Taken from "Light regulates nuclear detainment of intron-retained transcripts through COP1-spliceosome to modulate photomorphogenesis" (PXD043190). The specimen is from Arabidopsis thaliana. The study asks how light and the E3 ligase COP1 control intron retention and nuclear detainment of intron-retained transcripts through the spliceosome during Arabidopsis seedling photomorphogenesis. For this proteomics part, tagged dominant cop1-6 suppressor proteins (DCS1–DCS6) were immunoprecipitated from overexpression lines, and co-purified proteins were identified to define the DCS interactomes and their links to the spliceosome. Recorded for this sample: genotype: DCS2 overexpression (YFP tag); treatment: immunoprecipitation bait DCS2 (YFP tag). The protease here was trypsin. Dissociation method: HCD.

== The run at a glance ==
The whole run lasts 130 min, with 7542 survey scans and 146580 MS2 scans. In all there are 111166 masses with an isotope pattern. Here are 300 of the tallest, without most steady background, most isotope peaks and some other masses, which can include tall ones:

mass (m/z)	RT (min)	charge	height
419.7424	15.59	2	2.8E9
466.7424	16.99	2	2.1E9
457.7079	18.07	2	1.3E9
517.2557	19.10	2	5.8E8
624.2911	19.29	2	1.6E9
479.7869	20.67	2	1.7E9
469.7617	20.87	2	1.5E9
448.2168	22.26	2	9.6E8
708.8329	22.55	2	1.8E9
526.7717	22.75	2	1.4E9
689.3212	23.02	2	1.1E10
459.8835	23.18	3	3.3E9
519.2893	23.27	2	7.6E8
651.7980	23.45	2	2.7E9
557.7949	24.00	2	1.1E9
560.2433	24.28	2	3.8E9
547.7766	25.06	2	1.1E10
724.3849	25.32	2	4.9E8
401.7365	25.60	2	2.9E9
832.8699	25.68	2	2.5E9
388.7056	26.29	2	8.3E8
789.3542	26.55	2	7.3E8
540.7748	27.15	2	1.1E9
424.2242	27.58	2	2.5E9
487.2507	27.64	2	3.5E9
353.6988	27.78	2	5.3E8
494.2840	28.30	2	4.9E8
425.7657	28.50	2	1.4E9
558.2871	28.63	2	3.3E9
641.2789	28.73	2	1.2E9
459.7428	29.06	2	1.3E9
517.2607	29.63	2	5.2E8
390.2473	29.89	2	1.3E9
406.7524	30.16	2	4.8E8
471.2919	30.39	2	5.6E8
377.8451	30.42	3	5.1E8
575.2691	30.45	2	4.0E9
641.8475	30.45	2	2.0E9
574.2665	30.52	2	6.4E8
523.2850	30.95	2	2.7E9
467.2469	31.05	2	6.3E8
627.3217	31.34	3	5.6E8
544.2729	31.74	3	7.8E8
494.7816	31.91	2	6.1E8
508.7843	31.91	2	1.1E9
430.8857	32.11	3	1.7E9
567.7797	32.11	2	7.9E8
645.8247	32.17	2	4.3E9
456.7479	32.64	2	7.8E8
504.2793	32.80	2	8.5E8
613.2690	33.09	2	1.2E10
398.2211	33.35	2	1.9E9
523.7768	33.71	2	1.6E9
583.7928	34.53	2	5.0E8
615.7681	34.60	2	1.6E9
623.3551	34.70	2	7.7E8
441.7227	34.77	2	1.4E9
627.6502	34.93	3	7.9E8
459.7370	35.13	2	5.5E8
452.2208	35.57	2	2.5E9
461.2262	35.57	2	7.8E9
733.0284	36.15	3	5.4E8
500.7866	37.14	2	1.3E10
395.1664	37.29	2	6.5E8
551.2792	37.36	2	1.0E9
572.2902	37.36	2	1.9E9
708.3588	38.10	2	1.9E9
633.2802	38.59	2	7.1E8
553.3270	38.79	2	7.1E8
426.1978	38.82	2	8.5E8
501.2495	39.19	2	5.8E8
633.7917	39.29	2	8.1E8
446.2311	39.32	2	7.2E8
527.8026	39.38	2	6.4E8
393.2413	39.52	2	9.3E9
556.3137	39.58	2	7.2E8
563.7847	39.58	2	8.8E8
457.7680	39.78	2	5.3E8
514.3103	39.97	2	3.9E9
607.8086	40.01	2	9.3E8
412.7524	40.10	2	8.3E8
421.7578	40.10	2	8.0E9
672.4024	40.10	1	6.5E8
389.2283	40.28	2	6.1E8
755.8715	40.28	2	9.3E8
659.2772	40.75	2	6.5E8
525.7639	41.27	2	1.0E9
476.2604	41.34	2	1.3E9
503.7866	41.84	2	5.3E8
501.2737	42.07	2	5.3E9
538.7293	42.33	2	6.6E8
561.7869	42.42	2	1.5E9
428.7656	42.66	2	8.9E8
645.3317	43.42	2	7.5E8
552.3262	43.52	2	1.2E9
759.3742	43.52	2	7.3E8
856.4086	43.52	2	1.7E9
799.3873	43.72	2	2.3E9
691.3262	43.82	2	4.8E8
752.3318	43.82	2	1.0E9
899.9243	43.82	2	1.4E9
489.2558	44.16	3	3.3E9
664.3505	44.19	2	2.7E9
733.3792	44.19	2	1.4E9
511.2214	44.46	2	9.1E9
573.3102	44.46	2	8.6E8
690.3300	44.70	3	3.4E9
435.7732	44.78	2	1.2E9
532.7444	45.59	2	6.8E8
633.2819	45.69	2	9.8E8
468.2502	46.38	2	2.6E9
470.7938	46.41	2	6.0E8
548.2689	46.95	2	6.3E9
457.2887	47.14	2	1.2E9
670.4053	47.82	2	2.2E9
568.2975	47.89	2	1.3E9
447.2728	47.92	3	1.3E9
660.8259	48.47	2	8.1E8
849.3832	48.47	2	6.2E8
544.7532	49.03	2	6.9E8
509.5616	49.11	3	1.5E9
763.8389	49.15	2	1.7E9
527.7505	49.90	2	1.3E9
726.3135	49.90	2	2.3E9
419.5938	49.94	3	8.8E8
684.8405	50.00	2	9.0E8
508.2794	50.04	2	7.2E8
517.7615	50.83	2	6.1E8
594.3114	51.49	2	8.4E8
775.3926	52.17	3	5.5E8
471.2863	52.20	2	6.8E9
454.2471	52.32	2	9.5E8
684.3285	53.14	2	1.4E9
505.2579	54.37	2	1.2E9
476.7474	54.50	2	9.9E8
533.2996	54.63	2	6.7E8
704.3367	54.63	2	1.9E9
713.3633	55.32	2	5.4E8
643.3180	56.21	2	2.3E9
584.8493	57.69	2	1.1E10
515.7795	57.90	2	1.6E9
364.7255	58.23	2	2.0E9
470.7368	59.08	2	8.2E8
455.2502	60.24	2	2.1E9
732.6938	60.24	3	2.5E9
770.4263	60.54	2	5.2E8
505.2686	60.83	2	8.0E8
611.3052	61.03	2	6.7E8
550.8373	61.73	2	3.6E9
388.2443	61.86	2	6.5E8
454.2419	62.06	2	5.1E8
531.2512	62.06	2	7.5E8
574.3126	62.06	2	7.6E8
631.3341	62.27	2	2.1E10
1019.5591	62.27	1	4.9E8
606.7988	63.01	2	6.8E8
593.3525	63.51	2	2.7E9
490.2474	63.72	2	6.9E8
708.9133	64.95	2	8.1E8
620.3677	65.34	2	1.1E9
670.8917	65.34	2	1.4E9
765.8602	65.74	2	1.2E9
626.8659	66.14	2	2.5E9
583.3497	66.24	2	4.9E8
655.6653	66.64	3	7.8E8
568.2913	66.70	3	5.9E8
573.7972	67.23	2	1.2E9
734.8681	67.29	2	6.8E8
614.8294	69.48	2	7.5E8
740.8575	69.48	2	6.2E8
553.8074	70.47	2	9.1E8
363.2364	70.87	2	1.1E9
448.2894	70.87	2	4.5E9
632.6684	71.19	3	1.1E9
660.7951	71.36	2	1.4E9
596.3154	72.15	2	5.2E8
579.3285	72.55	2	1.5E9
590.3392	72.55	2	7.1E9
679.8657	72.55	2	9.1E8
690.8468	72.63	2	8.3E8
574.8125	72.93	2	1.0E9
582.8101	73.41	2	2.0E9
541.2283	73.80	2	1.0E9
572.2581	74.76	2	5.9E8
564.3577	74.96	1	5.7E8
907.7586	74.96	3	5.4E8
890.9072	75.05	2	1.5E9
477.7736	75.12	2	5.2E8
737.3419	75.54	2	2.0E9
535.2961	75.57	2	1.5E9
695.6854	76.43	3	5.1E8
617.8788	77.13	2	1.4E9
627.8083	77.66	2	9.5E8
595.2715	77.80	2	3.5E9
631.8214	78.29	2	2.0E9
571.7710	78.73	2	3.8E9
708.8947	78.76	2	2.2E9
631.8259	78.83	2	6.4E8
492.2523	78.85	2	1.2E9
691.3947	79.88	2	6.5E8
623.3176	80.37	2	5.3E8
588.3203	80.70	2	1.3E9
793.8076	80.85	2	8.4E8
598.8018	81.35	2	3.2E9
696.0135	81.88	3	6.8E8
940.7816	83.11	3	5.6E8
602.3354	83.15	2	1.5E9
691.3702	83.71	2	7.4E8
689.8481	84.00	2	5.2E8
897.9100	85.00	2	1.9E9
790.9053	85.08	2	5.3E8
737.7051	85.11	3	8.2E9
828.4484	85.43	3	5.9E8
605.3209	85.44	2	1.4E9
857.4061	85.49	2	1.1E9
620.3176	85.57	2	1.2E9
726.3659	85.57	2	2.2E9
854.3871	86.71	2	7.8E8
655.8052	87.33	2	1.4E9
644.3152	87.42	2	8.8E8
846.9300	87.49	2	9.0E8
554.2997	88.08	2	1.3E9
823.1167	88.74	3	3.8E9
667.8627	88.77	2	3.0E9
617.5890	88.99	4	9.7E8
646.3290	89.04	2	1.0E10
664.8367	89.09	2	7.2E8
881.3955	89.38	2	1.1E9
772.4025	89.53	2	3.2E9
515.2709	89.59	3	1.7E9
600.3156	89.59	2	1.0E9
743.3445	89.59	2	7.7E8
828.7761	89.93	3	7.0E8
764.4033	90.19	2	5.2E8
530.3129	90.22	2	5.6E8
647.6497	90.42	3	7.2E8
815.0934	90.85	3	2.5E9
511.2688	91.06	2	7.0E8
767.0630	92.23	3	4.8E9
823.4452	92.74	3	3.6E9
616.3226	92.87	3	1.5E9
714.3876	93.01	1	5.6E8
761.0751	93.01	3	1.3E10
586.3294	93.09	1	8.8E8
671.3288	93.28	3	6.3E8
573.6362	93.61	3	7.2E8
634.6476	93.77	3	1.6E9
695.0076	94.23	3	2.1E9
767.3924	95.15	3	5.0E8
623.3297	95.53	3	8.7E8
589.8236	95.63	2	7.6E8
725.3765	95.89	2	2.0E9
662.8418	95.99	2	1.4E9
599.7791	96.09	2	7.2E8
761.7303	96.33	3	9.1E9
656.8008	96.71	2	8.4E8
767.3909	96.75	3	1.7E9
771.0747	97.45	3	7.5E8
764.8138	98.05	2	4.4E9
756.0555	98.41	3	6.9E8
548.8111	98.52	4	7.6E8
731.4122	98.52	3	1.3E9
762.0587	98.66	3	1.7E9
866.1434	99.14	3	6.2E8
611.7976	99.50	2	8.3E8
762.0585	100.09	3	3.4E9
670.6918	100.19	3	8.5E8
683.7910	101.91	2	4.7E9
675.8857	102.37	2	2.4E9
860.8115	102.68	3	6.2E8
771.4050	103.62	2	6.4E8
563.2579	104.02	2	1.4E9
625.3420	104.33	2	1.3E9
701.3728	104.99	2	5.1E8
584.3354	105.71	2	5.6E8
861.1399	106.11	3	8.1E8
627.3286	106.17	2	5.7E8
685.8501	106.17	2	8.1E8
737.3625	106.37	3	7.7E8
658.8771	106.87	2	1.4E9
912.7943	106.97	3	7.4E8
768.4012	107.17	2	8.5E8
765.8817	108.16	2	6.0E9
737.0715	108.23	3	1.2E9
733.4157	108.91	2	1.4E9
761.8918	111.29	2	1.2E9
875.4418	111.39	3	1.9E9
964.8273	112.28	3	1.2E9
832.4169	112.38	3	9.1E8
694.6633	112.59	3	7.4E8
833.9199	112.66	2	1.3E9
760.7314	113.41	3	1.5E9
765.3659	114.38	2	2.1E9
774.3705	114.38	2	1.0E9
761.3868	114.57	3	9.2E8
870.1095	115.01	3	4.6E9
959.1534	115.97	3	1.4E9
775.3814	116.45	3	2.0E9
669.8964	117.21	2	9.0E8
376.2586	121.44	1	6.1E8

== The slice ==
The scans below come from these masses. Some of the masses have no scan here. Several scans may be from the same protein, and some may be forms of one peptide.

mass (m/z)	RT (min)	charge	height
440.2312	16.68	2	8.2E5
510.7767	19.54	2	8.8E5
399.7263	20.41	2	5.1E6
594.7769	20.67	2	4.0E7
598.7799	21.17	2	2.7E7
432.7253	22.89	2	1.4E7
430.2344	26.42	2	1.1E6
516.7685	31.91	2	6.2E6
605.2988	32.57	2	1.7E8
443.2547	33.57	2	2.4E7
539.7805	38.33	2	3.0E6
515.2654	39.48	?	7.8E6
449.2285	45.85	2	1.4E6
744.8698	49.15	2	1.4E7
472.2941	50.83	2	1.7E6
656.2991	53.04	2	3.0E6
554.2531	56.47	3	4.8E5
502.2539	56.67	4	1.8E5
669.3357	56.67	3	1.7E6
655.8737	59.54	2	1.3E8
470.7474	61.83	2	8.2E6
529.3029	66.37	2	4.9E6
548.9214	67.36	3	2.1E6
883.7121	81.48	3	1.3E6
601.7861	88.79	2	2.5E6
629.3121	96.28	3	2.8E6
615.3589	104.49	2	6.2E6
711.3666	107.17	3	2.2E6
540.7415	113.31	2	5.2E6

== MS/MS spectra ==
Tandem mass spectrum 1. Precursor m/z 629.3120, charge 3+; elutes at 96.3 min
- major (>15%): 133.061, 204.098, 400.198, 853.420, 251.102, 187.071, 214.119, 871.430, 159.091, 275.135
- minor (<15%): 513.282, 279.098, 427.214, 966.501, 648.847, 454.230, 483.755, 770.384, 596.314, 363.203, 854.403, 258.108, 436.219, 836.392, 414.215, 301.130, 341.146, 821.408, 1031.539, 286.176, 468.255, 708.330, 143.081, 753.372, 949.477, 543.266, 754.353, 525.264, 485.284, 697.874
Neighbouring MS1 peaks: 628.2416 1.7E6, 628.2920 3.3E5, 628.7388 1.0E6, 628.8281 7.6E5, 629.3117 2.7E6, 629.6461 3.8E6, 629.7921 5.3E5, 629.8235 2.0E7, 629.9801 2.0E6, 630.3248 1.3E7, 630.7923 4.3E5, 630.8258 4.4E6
Proposed sequence: DYVDPPPAPLLDM[+15.9949]GELK
How sure: 90%
Other possibilities: nothing close
Fragment annotation: a2 at 251.102, b2 at 279.098, y12 2+ at 648.847, y6 at 708.330, y7 at 821.408, y9 at 1031.539

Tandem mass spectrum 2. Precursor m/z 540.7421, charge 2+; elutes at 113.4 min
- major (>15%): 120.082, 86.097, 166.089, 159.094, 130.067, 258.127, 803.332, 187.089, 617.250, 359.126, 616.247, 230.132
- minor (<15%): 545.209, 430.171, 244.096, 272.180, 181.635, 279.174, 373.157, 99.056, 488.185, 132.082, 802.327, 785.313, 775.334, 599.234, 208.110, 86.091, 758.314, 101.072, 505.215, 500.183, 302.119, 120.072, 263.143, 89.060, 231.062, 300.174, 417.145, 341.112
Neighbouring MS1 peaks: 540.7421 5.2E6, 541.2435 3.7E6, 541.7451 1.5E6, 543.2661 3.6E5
Proposed sequence: AWDDQWIF
How sure: 99%
Other possibilities: nothing close
Fragment annotation: L/I immonium at 86.097, Q immonium at 101.072, F immonium at 120.082, W immonium at 159.094, y1 at 166.089, a2 at 230.132, int. DD at 231.062, int. DQ at 244.096, b2 at 258.127, int. WI-CO at 272.180, y2 at 279.174, int. WI at 300.174, int. WD at 302.119, int. DDQ at 359.126, b3 at 373.157, int. WDD at 417.145, b4 at 488.185, int. WDDQ at 545.209, b5 at 616.247, b6 at 802.327

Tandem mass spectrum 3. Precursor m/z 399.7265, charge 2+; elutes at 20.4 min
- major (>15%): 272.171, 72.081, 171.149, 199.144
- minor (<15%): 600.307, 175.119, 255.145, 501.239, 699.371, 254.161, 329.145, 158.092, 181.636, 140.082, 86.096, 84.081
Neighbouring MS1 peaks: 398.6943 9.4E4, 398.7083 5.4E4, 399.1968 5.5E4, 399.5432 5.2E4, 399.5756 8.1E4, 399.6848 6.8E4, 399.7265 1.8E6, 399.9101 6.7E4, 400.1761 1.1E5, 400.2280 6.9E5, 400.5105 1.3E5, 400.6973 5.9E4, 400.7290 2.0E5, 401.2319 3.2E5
Proposed sequence: VVVNDPR
How sure: 99%
Other possibilities: nothing close
Fragment annotation: V immonium at 72.081, y1-NH3 at 158.092, a2 at 171.149, y1 at 175.119, b2 at 199.144, y2-H2O at 254.161, y2-NH3 at 255.145, y2 at 272.171, int. VND at 329.145, y4 at 501.239, y5 at 600.307, y6 at 699.371

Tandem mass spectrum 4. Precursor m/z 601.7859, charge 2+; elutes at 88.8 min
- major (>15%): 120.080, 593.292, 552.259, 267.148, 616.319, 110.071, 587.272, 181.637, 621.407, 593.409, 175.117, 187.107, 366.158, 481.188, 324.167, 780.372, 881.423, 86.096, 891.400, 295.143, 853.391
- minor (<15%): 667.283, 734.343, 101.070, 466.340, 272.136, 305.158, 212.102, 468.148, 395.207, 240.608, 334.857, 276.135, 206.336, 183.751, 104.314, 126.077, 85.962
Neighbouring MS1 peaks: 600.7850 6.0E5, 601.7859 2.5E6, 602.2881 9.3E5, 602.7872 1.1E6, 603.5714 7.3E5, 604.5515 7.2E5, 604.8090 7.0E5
Proposed sequence: FFQLDPMHPA
How sure: 99%
Other possibilities: nothing close
Fragment annotation: L/I immonium at 86.096, Q immonium at 101.070, H immonium at 110.071, F immonium at 120.080, y2 at 187.107, a2 at 267.148, int. FQ at 276.135, b2 at 295.143, y3 at 324.167, int. PMH at 366.158, a3 at 395.207, int. DPMH at 481.188, y5 at 552.259, y6 at 667.283, y7 at 780.372, y8-NH3 at 891.400

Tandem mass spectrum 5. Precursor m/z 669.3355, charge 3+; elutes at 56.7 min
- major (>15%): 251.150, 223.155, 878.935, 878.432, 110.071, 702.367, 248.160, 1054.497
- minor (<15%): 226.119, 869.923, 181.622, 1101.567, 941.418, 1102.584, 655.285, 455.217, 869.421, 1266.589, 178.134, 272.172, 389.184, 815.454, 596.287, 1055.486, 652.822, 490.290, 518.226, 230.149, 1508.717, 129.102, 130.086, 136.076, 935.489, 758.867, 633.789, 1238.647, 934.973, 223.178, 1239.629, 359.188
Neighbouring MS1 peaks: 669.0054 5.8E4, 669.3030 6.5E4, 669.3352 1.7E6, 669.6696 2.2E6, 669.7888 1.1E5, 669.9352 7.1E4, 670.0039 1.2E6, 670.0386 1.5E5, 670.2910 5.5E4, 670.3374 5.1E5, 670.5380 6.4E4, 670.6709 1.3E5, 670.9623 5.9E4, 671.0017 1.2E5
Proposed sequence: HLPQYEHGTQLPDLETK
How sure: 99%
Other possibilities: nothing close
Fragment annotation: H immonium at 110.071, y1-H2O at 129.102, y1-NH3 at 130.086, Y immonium at 136.076, a2 at 223.155, int. PQ at 226.119, y2-H2O at 230.149, y2 at 248.160, b2 at 251.150, y3-H2O at 359.188, int. PQY at 389.184, int. PDLE at 455.217, y4 at 490.290, int. PQYE at 518.226, b10 2+ at 596.287, b11 2+ at 652.822, int. PQYEH at 655.285, y6 at 702.367, b13 2+ at 758.867, y7 at 815.454, y15-H2O 2+ at 869.421, y15-NH3 2+ at 869.923, y15 2+ at 878.432, y15 2+ 13C at 878.935, y16 2+ at 934.973, y10 at 1101.567, y11 at 1238.647

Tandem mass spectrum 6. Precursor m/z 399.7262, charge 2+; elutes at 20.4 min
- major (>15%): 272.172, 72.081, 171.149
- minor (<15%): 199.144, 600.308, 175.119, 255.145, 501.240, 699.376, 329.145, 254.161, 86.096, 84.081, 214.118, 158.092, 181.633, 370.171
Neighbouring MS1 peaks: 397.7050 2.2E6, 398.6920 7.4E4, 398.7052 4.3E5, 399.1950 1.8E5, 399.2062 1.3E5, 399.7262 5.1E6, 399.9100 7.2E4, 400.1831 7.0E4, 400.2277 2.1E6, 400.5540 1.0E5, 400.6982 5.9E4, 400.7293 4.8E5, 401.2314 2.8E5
The same precursor as scan 3 and at about the same time. The peaks in common include scan 3's b2, y1, y2, y4, y5 and y6.
Proposed sequence: VVVNDPR
How sure: 99%
Other possibilities: nothing close
Fragment annotation: V immonium at 72.081, y1-NH3 at 158.092, a2 at 171.149, y1 at 175.119, b2 at 199.144, int. VN at 214.118, y2-H2O at 254.161, y2-NH3 at 255.145, y2 at 272.172, int. VND at 329.145, y3-NH3 at 370.171, y4 at 501.240, y5 at 600.308, y6 at 699.376

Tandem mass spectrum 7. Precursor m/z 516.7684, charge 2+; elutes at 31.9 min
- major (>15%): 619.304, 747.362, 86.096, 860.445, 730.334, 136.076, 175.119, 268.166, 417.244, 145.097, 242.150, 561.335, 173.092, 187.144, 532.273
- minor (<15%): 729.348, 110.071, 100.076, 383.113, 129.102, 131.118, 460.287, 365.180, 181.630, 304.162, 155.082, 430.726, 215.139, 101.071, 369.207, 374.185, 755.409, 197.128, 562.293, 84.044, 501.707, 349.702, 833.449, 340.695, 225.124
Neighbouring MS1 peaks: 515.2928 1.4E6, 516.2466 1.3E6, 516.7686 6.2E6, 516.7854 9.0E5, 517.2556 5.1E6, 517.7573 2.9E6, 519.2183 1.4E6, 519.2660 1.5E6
Proposed sequence: ATLQSDIER
How sure: 99%
Other possibilities: nothing close
Fragment annotation: E-H2O immonium at 84.044, L/I immonium at 86.096, Q immonium at 101.071, a2 at 145.097, b2-H2O at 155.082, b2 at 173.092, y1 at 175.119, int. TL-CO at 187.144, int. TL-H2O at 197.128, int. TL at 215.139, int. LQ at 242.150, b3-H2O at 268.166, y2 at 304.162, y6-H2O 2+ at 365.180, y6 2+ at 374.185, y3 at 417.244, y7 2+ at 430.726, y4 at 532.273, y5 at 619.304, y6-H2O at 729.348, y6-NH3 at 730.334, y6 at 747.362, y7 at 860.445

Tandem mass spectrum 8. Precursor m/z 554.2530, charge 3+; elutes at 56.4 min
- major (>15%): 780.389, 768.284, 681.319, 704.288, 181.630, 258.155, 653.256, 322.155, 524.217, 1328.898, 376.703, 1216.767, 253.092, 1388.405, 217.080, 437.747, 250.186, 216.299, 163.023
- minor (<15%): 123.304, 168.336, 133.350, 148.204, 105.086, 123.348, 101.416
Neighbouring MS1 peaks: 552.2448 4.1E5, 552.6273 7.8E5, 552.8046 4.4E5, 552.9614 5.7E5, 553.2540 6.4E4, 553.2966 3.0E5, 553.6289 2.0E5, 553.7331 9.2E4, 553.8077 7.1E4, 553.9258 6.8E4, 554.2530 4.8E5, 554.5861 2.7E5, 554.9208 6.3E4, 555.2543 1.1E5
Proposed sequence: SLIHDDVLDESDM[+15.9949]R
How sure: 90%
Other possibilities: nothing close
Fragment annotation: int. ES at 217.080, int. HD at 253.092, y2-CH4SO at 258.155, y2 at 322.155, y4 at 524.217, y5 at 653.256, b6 at 681.319, y6-CH4SO at 704.288, y6 at 768.284, b7 at 780.389

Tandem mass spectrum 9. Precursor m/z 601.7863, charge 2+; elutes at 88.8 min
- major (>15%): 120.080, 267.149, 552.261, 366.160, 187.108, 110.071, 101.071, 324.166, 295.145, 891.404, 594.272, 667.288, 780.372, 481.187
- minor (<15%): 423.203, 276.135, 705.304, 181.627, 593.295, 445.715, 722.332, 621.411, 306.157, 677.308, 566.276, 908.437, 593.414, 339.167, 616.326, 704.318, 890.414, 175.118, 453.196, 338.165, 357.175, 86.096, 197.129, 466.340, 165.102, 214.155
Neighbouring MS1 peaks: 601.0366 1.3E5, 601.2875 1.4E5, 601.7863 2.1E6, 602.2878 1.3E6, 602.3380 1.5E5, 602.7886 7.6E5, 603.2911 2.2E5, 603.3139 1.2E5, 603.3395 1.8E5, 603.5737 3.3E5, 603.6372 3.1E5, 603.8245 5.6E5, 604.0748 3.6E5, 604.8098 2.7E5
Same precursor as scan 4 and at about the same time. Recurring here: scan 4's b2, y2, y3, y5, y6 and y7.
Proposed sequence: FFQLDPMHPA
How sure: 99%
Other possibilities: nothing close
Fragment annotation: L/I immonium at 86.096, Q immonium at 101.071, H immonium at 110.071, F immonium at 120.080, y2 at 187.108, a2 at 267.149, int. FQ at 276.135, b2 at 295.145, y3-H2O at 306.157, y3 at 324.166, int. QLD at 357.175, int. PMH at 366.160, b3 at 423.203, y8-H2O 2+ at 445.715, int. DPMH at 481.187, y5 at 552.261, y6 at 667.288, y7 at 780.372, y8-H2O at 890.414, y8-NH3 at 891.404, y8 at 908.437

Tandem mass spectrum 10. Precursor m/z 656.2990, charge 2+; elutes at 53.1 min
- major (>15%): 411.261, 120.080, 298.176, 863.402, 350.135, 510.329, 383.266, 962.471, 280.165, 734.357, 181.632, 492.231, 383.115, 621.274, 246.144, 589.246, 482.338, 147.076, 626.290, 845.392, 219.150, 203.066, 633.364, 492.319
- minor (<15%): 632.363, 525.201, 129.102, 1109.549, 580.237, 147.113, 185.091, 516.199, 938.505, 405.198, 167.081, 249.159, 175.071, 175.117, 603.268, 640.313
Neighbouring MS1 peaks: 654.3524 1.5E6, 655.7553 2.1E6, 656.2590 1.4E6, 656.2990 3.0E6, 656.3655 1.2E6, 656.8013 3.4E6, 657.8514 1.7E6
Proposed sequence: SDFVEIESEEK
How sure: 99%
Other possibilities: nothing close
Fragment annotation: F immonium at 120.080, y1-H2O at 129.102, y1 at 147.113, a2 at 175.071, b2 at 203.066, b3 at 350.135, y3 at 405.198, y4 at 492.231, y5-H2O at 603.268, y5 at 621.274, y6 at 734.357, y7-H2O at 845.392, y7 at 863.402, y8 at 962.471

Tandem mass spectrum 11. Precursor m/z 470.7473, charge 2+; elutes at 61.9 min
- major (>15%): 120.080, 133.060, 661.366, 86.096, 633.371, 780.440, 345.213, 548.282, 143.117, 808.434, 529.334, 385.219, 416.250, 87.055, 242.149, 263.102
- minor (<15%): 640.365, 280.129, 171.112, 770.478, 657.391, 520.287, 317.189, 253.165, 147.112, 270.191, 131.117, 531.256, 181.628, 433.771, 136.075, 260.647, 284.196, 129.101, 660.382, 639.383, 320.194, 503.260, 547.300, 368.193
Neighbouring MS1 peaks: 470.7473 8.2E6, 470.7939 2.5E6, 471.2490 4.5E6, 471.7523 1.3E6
Proposed sequence: IRDYLFN
How sure: 98%
Other possibilities: nothing close
Fragment annotation: L/I immonium at 86.096, N immonium at 87.055, F immonium at 120.080, y1 at 133.060, Y immonium at 136.075, b2-NH3 at 253.165, y2-NH3 at 263.102, b2 at 270.191, y2 at 280.129, b3-NH3 at 368.193, b3 at 385.219, a4 at 520.287, b4-NH3 at 531.256, b4 at 548.282, a5 at 633.371, b5 at 661.366, a6 at 780.440, b6 at 808.434

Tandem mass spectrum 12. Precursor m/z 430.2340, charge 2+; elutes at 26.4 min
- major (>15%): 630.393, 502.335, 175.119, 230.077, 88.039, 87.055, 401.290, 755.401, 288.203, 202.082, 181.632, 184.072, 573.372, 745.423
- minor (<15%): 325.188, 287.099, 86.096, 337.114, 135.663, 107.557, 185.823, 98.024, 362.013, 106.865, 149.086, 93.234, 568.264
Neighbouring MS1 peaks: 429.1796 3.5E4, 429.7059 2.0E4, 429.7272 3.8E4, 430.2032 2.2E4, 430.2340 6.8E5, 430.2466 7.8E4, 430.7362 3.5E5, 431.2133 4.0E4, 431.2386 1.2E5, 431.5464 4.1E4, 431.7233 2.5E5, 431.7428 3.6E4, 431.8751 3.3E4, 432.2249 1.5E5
Proposed sequence: NDGATILR
How sure: 99%
Other possibilities: nothing close
Fragment annotation: L/I immonium at 86.096, a1 at 87.055, D immonium at 88.039, y1 at 175.119, a2 at 202.082, b2 at 230.077, b3 at 287.099, y2 at 288.203, y3 at 401.290, y4 at 502.335, y5 at 573.372, y6 at 630.393, y7 at 745.423

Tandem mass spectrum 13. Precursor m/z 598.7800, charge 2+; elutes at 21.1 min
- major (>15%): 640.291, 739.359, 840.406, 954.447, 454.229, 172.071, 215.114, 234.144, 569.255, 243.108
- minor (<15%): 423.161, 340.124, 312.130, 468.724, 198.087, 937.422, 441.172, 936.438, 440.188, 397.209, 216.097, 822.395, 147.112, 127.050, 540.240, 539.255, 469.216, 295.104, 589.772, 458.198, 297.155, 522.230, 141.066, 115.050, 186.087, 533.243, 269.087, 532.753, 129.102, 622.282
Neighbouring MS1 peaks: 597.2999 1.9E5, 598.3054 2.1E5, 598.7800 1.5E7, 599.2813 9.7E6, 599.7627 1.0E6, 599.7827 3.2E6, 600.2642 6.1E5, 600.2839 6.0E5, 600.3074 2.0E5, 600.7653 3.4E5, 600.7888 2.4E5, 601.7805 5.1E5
Proposed sequence: GGGANTVADGYSK
How sure: 99%
Other possibilities: nothing close
Fragment annotation: b2 at 115.050, y1-H2O at 129.102, y1 at 147.112, b3 at 172.071, int. AN at 186.087, int. NT-H2O at 198.087, a4 at 215.114, int. NT at 216.097, y2 at 234.144, b4 at 243.108, b5-NH3 at 340.124, y3 at 397.209, b6-H2O at 440.188, b6-NH3 at 441.172, y4 at 454.229, b6 at 458.198, y9-H2O 2+ at 468.724, y9-NH3 2+ at 469.216, y11-H2O 2+ at 532.753, y11-NH3 2+ at 533.243, b7-H2O at 539.255, b7-NH3 at 540.240, y5 at 569.255, precursor-H2O 2+ at 589.772, y6-H2O at 622.282, y6 at 640.291, y7 at 739.359, y8-H2O at 822.395, y8 at 840.406, y9-H2O at 936.438, y9-NH3 at 937.422, y9 at 954.447

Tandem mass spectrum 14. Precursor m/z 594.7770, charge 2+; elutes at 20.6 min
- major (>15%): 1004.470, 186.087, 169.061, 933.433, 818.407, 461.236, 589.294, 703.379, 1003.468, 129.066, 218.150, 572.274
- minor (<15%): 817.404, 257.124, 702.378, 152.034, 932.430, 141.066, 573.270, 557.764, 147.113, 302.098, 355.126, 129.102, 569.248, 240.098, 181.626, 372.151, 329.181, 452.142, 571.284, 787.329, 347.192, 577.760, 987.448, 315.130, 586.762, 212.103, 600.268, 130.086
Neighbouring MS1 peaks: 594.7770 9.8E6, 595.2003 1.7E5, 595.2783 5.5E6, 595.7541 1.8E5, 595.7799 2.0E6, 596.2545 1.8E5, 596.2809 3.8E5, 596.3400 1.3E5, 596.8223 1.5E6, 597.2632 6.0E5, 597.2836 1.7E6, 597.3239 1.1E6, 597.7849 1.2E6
Proposed sequence: GQADDIQNEAK
How sure: 99%
Other possibilities: nothing close
Fragment annotation: y1-H2O at 129.102, y1-NH3 at 130.086, y1 at 147.113, b2-NH3 at 169.061, b2 at 186.087, y2 at 218.150, b3-NH3 at 240.098, b3 at 257.124, int. ADD at 302.098, int. QAD at 315.130, y3-H2O at 329.181, y3 at 347.192, b4-NH3 at 355.126, b4 at 372.151, y4 at 461.236, y5-H2O at 571.284, y5 at 589.294, b6 at 600.268, y6 at 702.378, y7 at 817.404, y8 at 932.430, y9 at 1003.468

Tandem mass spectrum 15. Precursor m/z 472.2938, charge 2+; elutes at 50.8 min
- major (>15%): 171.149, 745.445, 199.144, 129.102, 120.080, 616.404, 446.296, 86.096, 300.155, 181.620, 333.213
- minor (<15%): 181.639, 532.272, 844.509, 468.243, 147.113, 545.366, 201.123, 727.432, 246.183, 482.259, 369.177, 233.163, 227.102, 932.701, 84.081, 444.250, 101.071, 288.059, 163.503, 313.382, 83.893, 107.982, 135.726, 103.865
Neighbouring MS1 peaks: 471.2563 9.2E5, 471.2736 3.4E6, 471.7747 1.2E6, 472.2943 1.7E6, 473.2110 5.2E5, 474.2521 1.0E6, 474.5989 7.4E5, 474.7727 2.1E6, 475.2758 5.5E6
Proposed sequence: VVEAVLSVK
How sure: 99%
Other possibilities: nothing close
Fragment annotation: K-NH3 immonium at 84.081, L/I immonium at 86.096, y1-H2O at 129.102, y1 at 147.113, a2 at 171.149, b2 at 199.144, int. LS at 201.123, y2 at 246.183, int. VEA at 300.155, y3 at 333.213, y4 at 446.296, y5 at 545.366, y6 at 616.404, y7-H2O at 727.432, y7 at 745.445, y8 at 844.509

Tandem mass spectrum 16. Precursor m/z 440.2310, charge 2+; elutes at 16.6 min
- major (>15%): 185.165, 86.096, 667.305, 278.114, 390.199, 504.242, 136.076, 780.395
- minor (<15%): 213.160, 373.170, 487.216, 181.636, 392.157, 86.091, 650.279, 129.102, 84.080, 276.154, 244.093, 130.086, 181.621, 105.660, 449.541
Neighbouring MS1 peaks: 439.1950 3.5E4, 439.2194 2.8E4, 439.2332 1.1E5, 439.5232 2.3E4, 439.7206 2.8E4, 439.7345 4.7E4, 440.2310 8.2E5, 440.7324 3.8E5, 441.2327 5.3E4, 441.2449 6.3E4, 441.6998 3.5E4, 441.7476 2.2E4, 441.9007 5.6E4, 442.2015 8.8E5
Proposed sequence: VIYNNEK
How sure: 99%
Other possibilities: nothing close
Fragment annotation: K-NH3 immonium at 84.080, L/I immonium at 86.096, y1-H2O at 129.102, y1-NH3 at 130.086, Y immonium at 136.076, a2 at 185.165, b2 at 213.160, int. NE at 244.093, y2 at 276.154, int. YN at 278.114, y3-NH3 at 373.170, y3 at 390.199, int. YNN at 392.157, y4-NH3 at 487.216, y4 at 504.242, y5-NH3 at 650.279, y5 at 667.305, y6 at 780.395

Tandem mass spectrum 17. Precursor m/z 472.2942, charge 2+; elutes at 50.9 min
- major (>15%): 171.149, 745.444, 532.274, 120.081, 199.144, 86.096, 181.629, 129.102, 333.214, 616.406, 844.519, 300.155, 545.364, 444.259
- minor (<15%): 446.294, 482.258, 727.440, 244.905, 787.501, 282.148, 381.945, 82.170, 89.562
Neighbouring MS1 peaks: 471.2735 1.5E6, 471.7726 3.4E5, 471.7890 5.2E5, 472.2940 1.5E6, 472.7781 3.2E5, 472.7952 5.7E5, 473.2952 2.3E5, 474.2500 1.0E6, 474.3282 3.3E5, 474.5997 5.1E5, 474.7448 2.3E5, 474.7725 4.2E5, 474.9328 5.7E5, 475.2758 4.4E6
The same precursor as scan 15 and at about the same time. Shared peaks include scan 15's b2, y3, y4, y5, y6, y7 and y8.
Proposed sequence: VVEAVLSVK
How sure: 99%
Other possibilities: nothing close
Fragment annotation: L/I immonium at 86.096, y1-H2O at 129.102, a2 at 171.149, b2 at 199.144, int. VEA at 300.155, y3 at 333.214, y4 at 446.294, y5 at 545.364, y6 at 616.406, y7-H2O at 727.440, y7 at 745.444, y8 at 844.519

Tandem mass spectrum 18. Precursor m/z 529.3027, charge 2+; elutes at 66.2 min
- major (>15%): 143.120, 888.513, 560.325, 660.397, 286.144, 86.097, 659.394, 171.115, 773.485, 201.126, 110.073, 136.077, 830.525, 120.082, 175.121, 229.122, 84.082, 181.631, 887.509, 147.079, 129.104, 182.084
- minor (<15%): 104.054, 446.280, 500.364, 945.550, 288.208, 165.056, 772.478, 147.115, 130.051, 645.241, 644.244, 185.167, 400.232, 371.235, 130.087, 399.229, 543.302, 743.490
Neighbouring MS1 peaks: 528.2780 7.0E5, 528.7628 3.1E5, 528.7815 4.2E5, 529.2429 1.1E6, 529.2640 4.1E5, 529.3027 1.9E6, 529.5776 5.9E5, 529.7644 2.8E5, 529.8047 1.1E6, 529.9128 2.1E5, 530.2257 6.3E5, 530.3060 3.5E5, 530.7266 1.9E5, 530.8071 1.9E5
Proposed sequence: GLDLVNGTIR
How sure: 99%
Other possibilities: nothing close
Fragment annotation: L/I immonium at 86.097, a2 at 143.120, b2 at 171.115, y1 at 175.121, int. LD-CO at 201.126, int. LD at 229.122, b3 at 286.144, y2 at 288.208, a4 at 371.235, b4 at 399.229, y4 at 446.280, y5-NH3 at 543.302, y5 at 560.325, y6 at 659.394, y7 at 772.478, y8 at 887.509

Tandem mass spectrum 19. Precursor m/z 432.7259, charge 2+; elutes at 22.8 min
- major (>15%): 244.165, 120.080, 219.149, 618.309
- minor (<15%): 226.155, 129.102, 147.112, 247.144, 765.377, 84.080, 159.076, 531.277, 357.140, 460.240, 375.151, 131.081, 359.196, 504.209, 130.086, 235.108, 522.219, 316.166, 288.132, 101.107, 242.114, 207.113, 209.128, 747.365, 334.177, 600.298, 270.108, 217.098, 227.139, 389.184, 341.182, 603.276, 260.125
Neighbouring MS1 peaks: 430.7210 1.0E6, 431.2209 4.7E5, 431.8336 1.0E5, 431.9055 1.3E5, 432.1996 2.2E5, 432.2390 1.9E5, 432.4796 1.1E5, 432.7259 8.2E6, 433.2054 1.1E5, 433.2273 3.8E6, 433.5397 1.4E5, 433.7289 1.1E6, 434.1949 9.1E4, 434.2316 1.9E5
Proposed sequence: VFSATDPK
How sure: 99%
Other possibilities: nothing close
Fragment annotation: K-NH3 immonium at 84.080, K immonium at 101.107, F immonium at 120.080, y1-H2O at 129.102, y1-NH3 at 130.086, int. SA-CO at 131.081, y1 at 147.112, int. SA at 159.076, int. FS-CO at 207.113, int. FS-H2O at 217.098, a2 at 219.149, y2-H2O at 226.155, y2-NH3 at 227.139, int. FS at 235.108, int. SAT-H2O at 242.114, y2 at 244.165, b2 at 247.144, int. SAT at 260.125, b3-H2O at 316.166, b3 at 334.177, y3-H2O at 341.182, y3 at 359.196, int. SATD at 375.151, y4 at 460.240, y5 at 531.277, y6-H2O at 600.298, b6-H2O at 603.276, y6 at 618.309, y7-H2O at 747.365, y7 at 765.377

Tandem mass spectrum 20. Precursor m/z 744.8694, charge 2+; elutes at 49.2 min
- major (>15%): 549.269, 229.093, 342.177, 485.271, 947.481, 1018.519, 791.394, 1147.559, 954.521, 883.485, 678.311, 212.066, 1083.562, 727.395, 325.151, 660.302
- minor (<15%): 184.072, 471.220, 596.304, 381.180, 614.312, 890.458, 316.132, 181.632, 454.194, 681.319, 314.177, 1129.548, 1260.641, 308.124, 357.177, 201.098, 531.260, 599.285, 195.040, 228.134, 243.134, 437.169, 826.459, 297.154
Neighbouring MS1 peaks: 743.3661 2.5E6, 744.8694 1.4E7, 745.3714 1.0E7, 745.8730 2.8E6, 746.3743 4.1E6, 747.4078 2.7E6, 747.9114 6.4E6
Proposed sequence: NNLEAGVIEPAM[+15.9949]SK
How sure: 99%
Other possibilities: nothing close
Fragment annotation: a2 at 201.098, b2-NH3 at 212.066, int. NL at 228.134, b2 at 229.093, int. LE at 243.134, a3 at 314.177, int. PAM[+15.9949] at 316.132, b3-NH3 at 325.151, b3 at 342.177, int. NLE at 357.177, y3 at 381.180, b4-NH3 at 454.194, b4 at 471.220, y5-CH4SO at 485.271, y5-H2O at 531.260, y5 at 549.269, b6 at 599.285, y6-CH4SO at 614.312, y6-H2O at 660.302, y6 at 678.311, b7-NH3 at 681.319, y7-CH4SO at 727.395, y7 at 791.394, y8-CH4SO at 826.459, y9-CH4SO at 883.485, y8 at 890.458, y9 at 947.481, y10-CH4SO at 954.521, y10 at 1018.519, y11-CH4SO at 1083.562, y11-H2O at 1129.548, y11 at 1147.559, y12 at 1260.641

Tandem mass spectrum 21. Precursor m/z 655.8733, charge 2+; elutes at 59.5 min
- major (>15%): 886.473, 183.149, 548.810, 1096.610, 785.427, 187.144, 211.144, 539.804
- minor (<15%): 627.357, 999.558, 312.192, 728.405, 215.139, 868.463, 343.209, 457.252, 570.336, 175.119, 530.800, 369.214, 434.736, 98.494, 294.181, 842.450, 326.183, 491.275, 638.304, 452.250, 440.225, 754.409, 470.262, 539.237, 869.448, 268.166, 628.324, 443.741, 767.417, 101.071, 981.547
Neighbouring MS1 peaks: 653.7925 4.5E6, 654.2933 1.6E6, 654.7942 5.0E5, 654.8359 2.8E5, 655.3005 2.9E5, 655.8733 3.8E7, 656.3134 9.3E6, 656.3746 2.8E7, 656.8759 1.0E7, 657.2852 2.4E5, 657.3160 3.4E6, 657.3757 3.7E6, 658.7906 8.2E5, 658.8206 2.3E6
Proposed sequence: TIPITGTGINPAR
How sure: 99%
Other possibilities: nothing close
Fragment annotation: y1 at 175.119, int. IP-CO at 183.149, a2 at 187.144, int. IP at 211.144, b2 at 215.139, b3-H2O at 294.181, b3 at 312.192, y3-NH3 at 326.183, y3 at 343.209, int. PITG at 369.214, y9-H2O 2+ at 434.736, y4-NH3 at 440.225, y9 2+ at 443.741, y4 at 457.252, int. PITGT at 470.262, y10-H2O 2+ at 491.275, y11-H2O 2+ at 539.804, y11 2+ at 548.810, y5 at 570.336, y6 at 627.357, y7 at 728.405, y8-H2O at 767.417, y8 at 785.427, y9-H2O at 868.463, y9-NH3 at 869.448, y9 at 886.473, y10-H2O at 981.547, y10 at 999.558, y11 at 1096.610

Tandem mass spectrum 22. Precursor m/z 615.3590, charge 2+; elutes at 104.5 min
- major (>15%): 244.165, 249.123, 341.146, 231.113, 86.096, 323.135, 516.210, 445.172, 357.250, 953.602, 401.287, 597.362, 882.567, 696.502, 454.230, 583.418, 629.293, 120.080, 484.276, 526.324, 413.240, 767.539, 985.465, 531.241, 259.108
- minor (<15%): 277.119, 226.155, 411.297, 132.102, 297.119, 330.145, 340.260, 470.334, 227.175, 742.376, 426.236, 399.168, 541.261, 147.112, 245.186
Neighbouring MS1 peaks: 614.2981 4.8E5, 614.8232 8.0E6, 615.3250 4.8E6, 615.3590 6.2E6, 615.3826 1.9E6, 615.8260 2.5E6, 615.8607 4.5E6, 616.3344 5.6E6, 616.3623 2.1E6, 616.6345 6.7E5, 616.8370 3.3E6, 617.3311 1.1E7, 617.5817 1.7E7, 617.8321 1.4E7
Proposed sequence: EFADALLIIPK
How sure: 99%
Other possibilities: nothing close
Fragment annotation: L/I immonium at 86.096, F immonium at 120.080, y1 at 147.112, y2-H2O at 226.155, int. LL at 227.175, y2 at 244.165, a2 at 249.123, b2-H2O at 259.108, b2 at 277.119, b3-H2O at 330.145, int. LLI at 340.260, y3 at 357.250, int. ALLI at 411.297, int. DALL at 413.240, b4-H2O at 445.172, y4 at 470.334, b5-H2O at 516.210, y5 at 583.418, b6-H2O at 629.293, y6 at 696.502, b7-H2O at 742.376, y7 at 767.539, y8 at 882.567, y9 at 953.602

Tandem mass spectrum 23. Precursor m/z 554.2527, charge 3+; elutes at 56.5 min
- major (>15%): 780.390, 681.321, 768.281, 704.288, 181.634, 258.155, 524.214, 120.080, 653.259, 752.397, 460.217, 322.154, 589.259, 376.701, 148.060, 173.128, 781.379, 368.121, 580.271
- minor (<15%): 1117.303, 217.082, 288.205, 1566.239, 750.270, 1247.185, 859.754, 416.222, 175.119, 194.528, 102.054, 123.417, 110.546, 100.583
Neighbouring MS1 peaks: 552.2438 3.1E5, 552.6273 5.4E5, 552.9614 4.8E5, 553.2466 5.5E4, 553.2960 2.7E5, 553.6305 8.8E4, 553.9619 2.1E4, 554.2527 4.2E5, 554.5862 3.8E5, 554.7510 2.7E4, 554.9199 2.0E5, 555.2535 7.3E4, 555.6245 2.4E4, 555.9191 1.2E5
The same precursor as scan 8 and at about the same time. Recurring here: scan 8's b6, b7, y2, y4, y5 and y6.
Proposed sequence: SLIHDDVLDESDM[+15.9949]R
How sure: 99%
Other possibilities: nothing close
Fragment annotation: E immonium at 102.054, a2 at 173.128, y1 at 175.119, int. ES at 217.082, y2-CH4SO at 258.155, y2 at 322.154, int. HDD at 368.121, y4-CH4SO at 460.217, y4 at 524.214, y5-CH4SO at 589.259, y5 at 653.259, b6 at 681.321, y6-CH4SO at 704.288, y6-H2O at 750.270, a7 at 752.397, y6 at 768.281, b7 at 780.390

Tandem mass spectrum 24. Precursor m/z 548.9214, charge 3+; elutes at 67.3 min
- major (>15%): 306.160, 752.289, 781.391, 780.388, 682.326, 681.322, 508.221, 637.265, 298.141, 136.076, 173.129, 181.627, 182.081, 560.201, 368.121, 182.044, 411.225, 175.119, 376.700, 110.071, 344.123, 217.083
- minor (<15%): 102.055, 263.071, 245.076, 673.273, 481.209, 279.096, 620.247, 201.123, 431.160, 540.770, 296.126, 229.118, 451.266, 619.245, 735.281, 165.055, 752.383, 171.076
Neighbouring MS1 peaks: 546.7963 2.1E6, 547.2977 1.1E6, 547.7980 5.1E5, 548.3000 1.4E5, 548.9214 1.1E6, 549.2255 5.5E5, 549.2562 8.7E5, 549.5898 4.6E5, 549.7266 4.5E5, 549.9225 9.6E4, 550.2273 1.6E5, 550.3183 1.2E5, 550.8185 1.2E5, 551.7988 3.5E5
Compared with scan 23, the neutral mass is about 15.99 Da lighter. Shared peaks include scan 23's b6, b7 and y1. Moved by the same mass: that scan's y2 to 306.160, y4 to 508.221, y5 to 637.265, y6 to 752.289.
Proposed sequence: SLIHDDVLDESDMR
How sure: 99%
Other possibilities: nothing close
Fragment annotation: E immonium at 102.055, H immonium at 110.071, a2 at 173.129, y1 at 175.119, b2 at 201.123, int. ES at 217.083, int. LD at 229.118, int. DE at 245.076, y2 at 306.160, int. HDD at 368.121, b4 at 451.266, y4 at 508.221, y5 at 637.265, b6 at 681.322, y6 at 752.289, b7 at 780.388

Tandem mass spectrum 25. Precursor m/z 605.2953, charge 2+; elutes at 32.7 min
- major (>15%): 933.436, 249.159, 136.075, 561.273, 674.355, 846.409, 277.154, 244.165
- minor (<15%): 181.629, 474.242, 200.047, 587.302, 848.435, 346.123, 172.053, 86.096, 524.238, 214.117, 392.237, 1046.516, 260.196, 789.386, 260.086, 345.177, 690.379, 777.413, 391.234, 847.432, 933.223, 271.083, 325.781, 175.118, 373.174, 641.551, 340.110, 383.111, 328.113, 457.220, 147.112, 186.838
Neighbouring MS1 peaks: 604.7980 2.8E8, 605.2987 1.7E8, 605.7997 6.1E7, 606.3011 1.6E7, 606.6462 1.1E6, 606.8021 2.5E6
Proposed sequence: YLSGDISGGNAR
How sure: 99%
Other possibilities: nothing close
Fragment annotation: L/I immonium at 86.096, Y immonium at 136.075, y1 at 175.118, a2 at 249.159, int. SGD at 260.086, b2 at 277.154, int. LSGD at 373.174, y5-NH3 at 457.220, y5 at 474.242, y6 at 561.273, y7 at 674.355, y8 at 789.386, y9 at 846.409, y10 at 933.436, y11 at 1046.516

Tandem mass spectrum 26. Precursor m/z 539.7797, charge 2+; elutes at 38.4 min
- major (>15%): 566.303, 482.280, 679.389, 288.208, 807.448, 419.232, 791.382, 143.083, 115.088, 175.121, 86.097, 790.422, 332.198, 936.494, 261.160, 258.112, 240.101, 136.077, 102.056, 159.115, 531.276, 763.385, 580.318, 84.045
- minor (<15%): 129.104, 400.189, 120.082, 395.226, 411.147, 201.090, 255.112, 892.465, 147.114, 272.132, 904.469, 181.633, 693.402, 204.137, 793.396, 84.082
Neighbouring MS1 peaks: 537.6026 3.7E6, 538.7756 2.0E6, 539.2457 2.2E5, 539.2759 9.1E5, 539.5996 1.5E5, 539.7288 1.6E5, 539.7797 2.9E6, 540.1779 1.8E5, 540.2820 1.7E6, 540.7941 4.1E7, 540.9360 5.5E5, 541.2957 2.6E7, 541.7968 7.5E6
Proposed sequence: AAEQIFSAGGK
How sure: 99%
Other possibilities: nothing close
Fragment annotation: E-H2O immonium at 84.045, K-NH3 immonium at 84.082, L/I immonium at 86.097, E immonium at 102.056, a2 at 115.088, F immonium at 120.082, y1-H2O at 129.104, b2 at 143.083, y1 at 147.114, int. AE at 201.090, y2 at 204.137, int. EQ-H2O at 240.101, int. EQ at 258.112, y3 at 261.160, b3 at 272.132, y4 at 332.198, y8-H2O 2+ at 395.226, b4 at 400.189, y5 at 419.232, precursor-NH3 2+ at 531.276, y6 at 566.303, y7 at 679.389, y8-NH3 at 790.422, y8 at 807.448, y9 at 936.494

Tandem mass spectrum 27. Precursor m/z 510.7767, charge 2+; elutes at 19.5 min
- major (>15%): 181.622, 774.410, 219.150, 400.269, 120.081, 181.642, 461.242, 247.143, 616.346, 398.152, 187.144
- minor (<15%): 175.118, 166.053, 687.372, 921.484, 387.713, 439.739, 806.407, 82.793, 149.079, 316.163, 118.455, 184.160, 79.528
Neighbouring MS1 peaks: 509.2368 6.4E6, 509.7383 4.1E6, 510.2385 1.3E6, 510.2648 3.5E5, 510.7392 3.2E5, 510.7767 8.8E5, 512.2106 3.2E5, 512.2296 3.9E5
Compared with scan 19, this peptide measures about 156.10 Da heavier. Shared peaks include that scan's b2. Shifted by that mass: scan 19's y2 to 400.269 (y3 here), y4 to 616.346 (y5 here), y5 to 687.372 (y6 here), y6 to 774.410 (y7 here), y7 to 921.484 (y8 here).
Proposed sequence: VFSATDPKR
How sure: 99%
Other possibilities: nothing close
Fragment annotation: F immonium at 120.081, y1 at 175.118, a2 at 219.150, b2 at 247.143, b3-H2O at 316.163, y7 2+ at 387.713, y3 at 400.269, y8 2+ at 461.242, y5 at 616.346, y6 at 687.372, y7 at 774.410, y8 at 921.484

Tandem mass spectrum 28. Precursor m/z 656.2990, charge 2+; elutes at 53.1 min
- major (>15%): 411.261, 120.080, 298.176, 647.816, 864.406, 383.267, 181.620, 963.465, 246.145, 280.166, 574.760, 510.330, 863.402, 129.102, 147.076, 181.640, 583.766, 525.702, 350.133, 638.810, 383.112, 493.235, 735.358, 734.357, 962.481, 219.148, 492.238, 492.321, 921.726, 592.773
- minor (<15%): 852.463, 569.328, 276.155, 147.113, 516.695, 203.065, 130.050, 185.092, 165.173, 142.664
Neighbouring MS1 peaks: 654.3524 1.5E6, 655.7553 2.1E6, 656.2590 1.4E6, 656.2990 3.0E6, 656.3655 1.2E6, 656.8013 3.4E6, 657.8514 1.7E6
Same precursor as scan 10 and at about the same time. Recurring here: scan 10's b2, b3, y1, y4, y6, y7 and y8.
Proposed sequence: SDFVEIESEEK
How sure: 99%
Other possibilities: nothing close
Fragment annotation: F immonium at 120.080, y1-H2O at 129.102, y1 at 147.113, b2 at 203.065, y2 at 276.155, b3 at 350.133, y4 at 492.238, y6 at 734.357, y7 at 863.402, y8 at 962.481

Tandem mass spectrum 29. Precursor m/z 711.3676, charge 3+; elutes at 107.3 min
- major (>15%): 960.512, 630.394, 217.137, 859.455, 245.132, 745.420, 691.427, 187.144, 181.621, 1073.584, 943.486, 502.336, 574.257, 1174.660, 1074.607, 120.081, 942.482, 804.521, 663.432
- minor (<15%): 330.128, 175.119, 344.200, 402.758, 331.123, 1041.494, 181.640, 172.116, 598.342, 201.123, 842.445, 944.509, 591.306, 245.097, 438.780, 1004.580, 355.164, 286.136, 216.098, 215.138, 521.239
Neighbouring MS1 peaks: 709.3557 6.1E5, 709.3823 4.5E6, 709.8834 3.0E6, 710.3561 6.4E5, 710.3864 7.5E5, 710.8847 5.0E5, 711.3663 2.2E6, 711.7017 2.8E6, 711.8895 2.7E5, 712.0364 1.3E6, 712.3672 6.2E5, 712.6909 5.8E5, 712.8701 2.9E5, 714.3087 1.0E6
Against scan 12, the neutral mass is about 1272.63 Da heavier. Recurring here: that scan's y1, y4, y6 and y7.
Proposed sequence: MLVDDIGDVTITNDGATILR
How sure: 99%
Other possibilities: nothing close
Fragment annotation: y1 at 175.119, int. TI-CO at 187.144, int. VT at 201.123, int. TI at 215.138, int. TN at 216.098, a2 at 217.137, b2 at 245.132, int. VDD at 330.128, int. TND at 331.123, b3 at 344.200, y4 at 502.336, b5 at 574.257, y6 at 630.394, y7 at 745.420, y8-NH3 at 842.445, y8 at 859.455, y9-NH3 at 943.486, y9 at 960.512, b10-H2O at 1041.494, y10 at 1073.584

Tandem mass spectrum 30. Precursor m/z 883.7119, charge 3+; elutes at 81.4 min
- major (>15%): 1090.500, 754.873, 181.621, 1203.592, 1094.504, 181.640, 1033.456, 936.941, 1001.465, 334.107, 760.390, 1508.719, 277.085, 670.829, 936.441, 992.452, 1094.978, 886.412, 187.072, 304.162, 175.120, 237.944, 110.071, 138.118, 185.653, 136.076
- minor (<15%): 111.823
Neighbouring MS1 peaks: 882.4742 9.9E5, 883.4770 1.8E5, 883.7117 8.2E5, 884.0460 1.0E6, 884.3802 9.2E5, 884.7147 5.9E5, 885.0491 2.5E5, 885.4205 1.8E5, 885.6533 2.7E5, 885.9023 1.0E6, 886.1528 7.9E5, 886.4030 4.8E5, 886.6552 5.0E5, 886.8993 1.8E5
Proposed sequence: ADM[+15.9949]EGEETFDPAHLGSADEVVEER
How sure: 90%
Other possibilities: nothing close
Fragment annotation: H immonium at 110.071, y1 at 175.120, b2 at 187.072, int. M[+15.9949]E at 277.085, y2 at 304.162, b3 at 334.107, y12 2+ at 670.829, y14 2+ at 754.873, y6 at 760.390, y17 2+ at 936.441, y17 2+ 13C at 936.941, y18-NH3 2+ at 992.452, y10 at 1090.500, y11 at 1203.592, y14 at 1508.719

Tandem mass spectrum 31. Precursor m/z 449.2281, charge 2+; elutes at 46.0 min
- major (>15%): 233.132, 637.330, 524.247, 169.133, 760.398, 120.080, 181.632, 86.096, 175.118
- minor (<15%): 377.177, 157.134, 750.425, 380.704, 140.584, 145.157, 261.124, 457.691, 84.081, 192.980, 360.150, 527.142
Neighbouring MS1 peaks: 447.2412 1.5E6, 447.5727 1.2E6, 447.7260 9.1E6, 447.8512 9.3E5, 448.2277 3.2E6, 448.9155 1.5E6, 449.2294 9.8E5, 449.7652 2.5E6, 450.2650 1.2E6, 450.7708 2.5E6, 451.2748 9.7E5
Proposed sequence: M[+15.9949]ILFSDR
How sure: 95%
Other possibilities: nothing close
Fragment annotation: L/I immonium at 86.096, F immonium at 120.080, y1 at 175.118, a2 at 233.132, b2 at 261.124, y3-NH3 at 360.150, y3 at 377.177, y4 at 524.247, y5 at 637.330, y6 at 750.425

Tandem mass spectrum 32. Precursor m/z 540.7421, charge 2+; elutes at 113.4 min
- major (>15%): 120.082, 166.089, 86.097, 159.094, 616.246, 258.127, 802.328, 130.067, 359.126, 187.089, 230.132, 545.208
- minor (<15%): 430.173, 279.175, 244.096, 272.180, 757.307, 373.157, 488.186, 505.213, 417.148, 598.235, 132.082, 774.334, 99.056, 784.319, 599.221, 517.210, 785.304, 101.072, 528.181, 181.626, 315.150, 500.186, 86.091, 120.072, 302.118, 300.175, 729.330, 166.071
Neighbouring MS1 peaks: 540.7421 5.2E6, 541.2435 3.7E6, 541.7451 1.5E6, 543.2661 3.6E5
The same precursor as scan 2 and at about the same time. The peaks in common include scan 2's b2, b3, b4, b5, b6, y1 and y2.
Proposed sequence: AWDDQWIF
How sure: 99%
Other possibilities: nothing close
Fragment annotation: L/I immonium at 86.097, Q immonium at 101.072, F immonium at 120.082, W immonium at 159.094, y1 at 166.089, a2 at 230.132, int. DQ at 244.096, b2 at 258.127, int. WI-CO at 272.180, y2 at 279.175, int. WI at 300.175, int. WD at 302.118, int. QW at 315.150, int. DDQ at 359.126, b3 at 373.157, int. WDD at 417.148, b4 at 488.186, int. WDDQ at 545.208, b5-H2O at 598.235, b5-NH3 at 599.221, b5 at 616.246, a6 at 774.334, b6-H2O at 784.319, b6-NH3 at 785.304, b6 at 802.328

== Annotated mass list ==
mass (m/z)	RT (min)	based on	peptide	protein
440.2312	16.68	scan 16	VIYNNEK	PIP2-7 (or a close relative)
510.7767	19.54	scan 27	VFSATDPKR	PIP2-7 (or a close relative)
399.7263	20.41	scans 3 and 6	VVVNDPR	CCT1
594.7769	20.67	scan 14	GQADDIQNEAK	CLPR2
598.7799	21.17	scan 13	GGGANTVADGYSK	PIP2-7
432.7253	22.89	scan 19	VFSATDPK	PIP2-7 (or a close relative)
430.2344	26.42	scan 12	NDGATILR	CCT1
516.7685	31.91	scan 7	ATLQSDIER	Translation initiation factor eIF2B subunit delta (A0A654G655)
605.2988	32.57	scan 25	YLSGDISGGNAR	Translation initiation factor eIF2B subunit delta (A0A654G655)
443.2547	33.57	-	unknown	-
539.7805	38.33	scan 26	AAEQIFSAGGK	SPS2
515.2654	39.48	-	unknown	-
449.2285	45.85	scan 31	M[+15.9949]ILFSDR	MINE1
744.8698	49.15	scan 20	NNLEAGVIEPAM[+15.9949]SK	CCT1
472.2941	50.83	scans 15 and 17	VVEAVLSVK	CCT1
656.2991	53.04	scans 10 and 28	SDFVEIESEEK	MINE1
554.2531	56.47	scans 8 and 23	SLIHDDVLDESDM[+15.9949]R	SPS2 (or a close relative)
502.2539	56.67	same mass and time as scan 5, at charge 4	HLPQYEHGTQLPDLETK	Translation initiation factor eIF2B subunit delta (A0A654G655)
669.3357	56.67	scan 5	HLPQYEHGTQLPDLETK	Translation initiation factor eIF2B subunit delta (A0A654G655)
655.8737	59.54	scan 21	TIPITGTGINPAR	PIP2-7 (or a close relative)
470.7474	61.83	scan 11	IRDYLFN	CLPR2
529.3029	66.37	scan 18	GLDLVNGTIR	CCT1
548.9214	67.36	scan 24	SLIHDDVLDESDMR	SPS2 (or a close relative)
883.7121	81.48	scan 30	ADM[+15.9949]EGEETFDPAHLGSADEVVEER	CCT1
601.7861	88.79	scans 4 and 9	FFQLDPMHPA	Translation initiation factor eIF2B subunit delta (A0A654G655)
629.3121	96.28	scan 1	DYVDPPPAPLLDM[+15.9949]GELK	PIP2-7
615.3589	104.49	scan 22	EFADALLIIPK	CCT1
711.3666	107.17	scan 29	MLVDDIGDVTITNDGATILR	CCT1
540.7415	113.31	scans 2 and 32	AWDDQWIF	PIP2-7 (or a close relative)

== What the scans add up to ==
- Scans 1, 2, 13, 16, 19, 21, 27 and 32: 7 peptides of Aquaporin PIP2-7 (PIP2-7, P93004). These scans cover residues 16-32, 148-160, 178-186, 212-224 and 230-244 of its 280 residues. 5 of the peptides could also come from a close relative.
- Scans 3, 6, 12, 15, 17, 18, 20, 22, 29 and 30: 8 peptides of T-complex protein 1 subunit alpha (CCT1, P28769). These scans cover residues 47-66, 175-183, 255-261, 335-358, 443-453 and 490-513 of its 545 residues.
- Scans 4, 5, 7, 9 and 25: 4 peptides of Translation initiation factor eIF2B subunit delta (At5g38640, A0A654G655). These scans cover residues 294-320, 328-339 and 412-420 of its 642 residues.
- Scans 8, 23, 24 and 26: 2 peptides of Solanesyl diphosphate synthase 2, chloroplastic (SPS2, Q76FS5). These scans cover residues 127-137 and 178-191 of its 417 residues. 1 of the peptides could also come from a close relative.
- Scans 10, 28 and 31: 2 peptides of Cell division topological specificity factor homolog, chloroplastic (MINE1, Q9C4Z7). These scans cover residues 133-139 and 159-169 of its 229 residues.
- Scans 11 and 14: 2 peptides of ATP-dependent Clp protease proteolytic subunit-related protein 2, chloroplastic (CLPR2, Q9XJ36). These scans cover residues 201-211 and 216-222 of its 279 residues.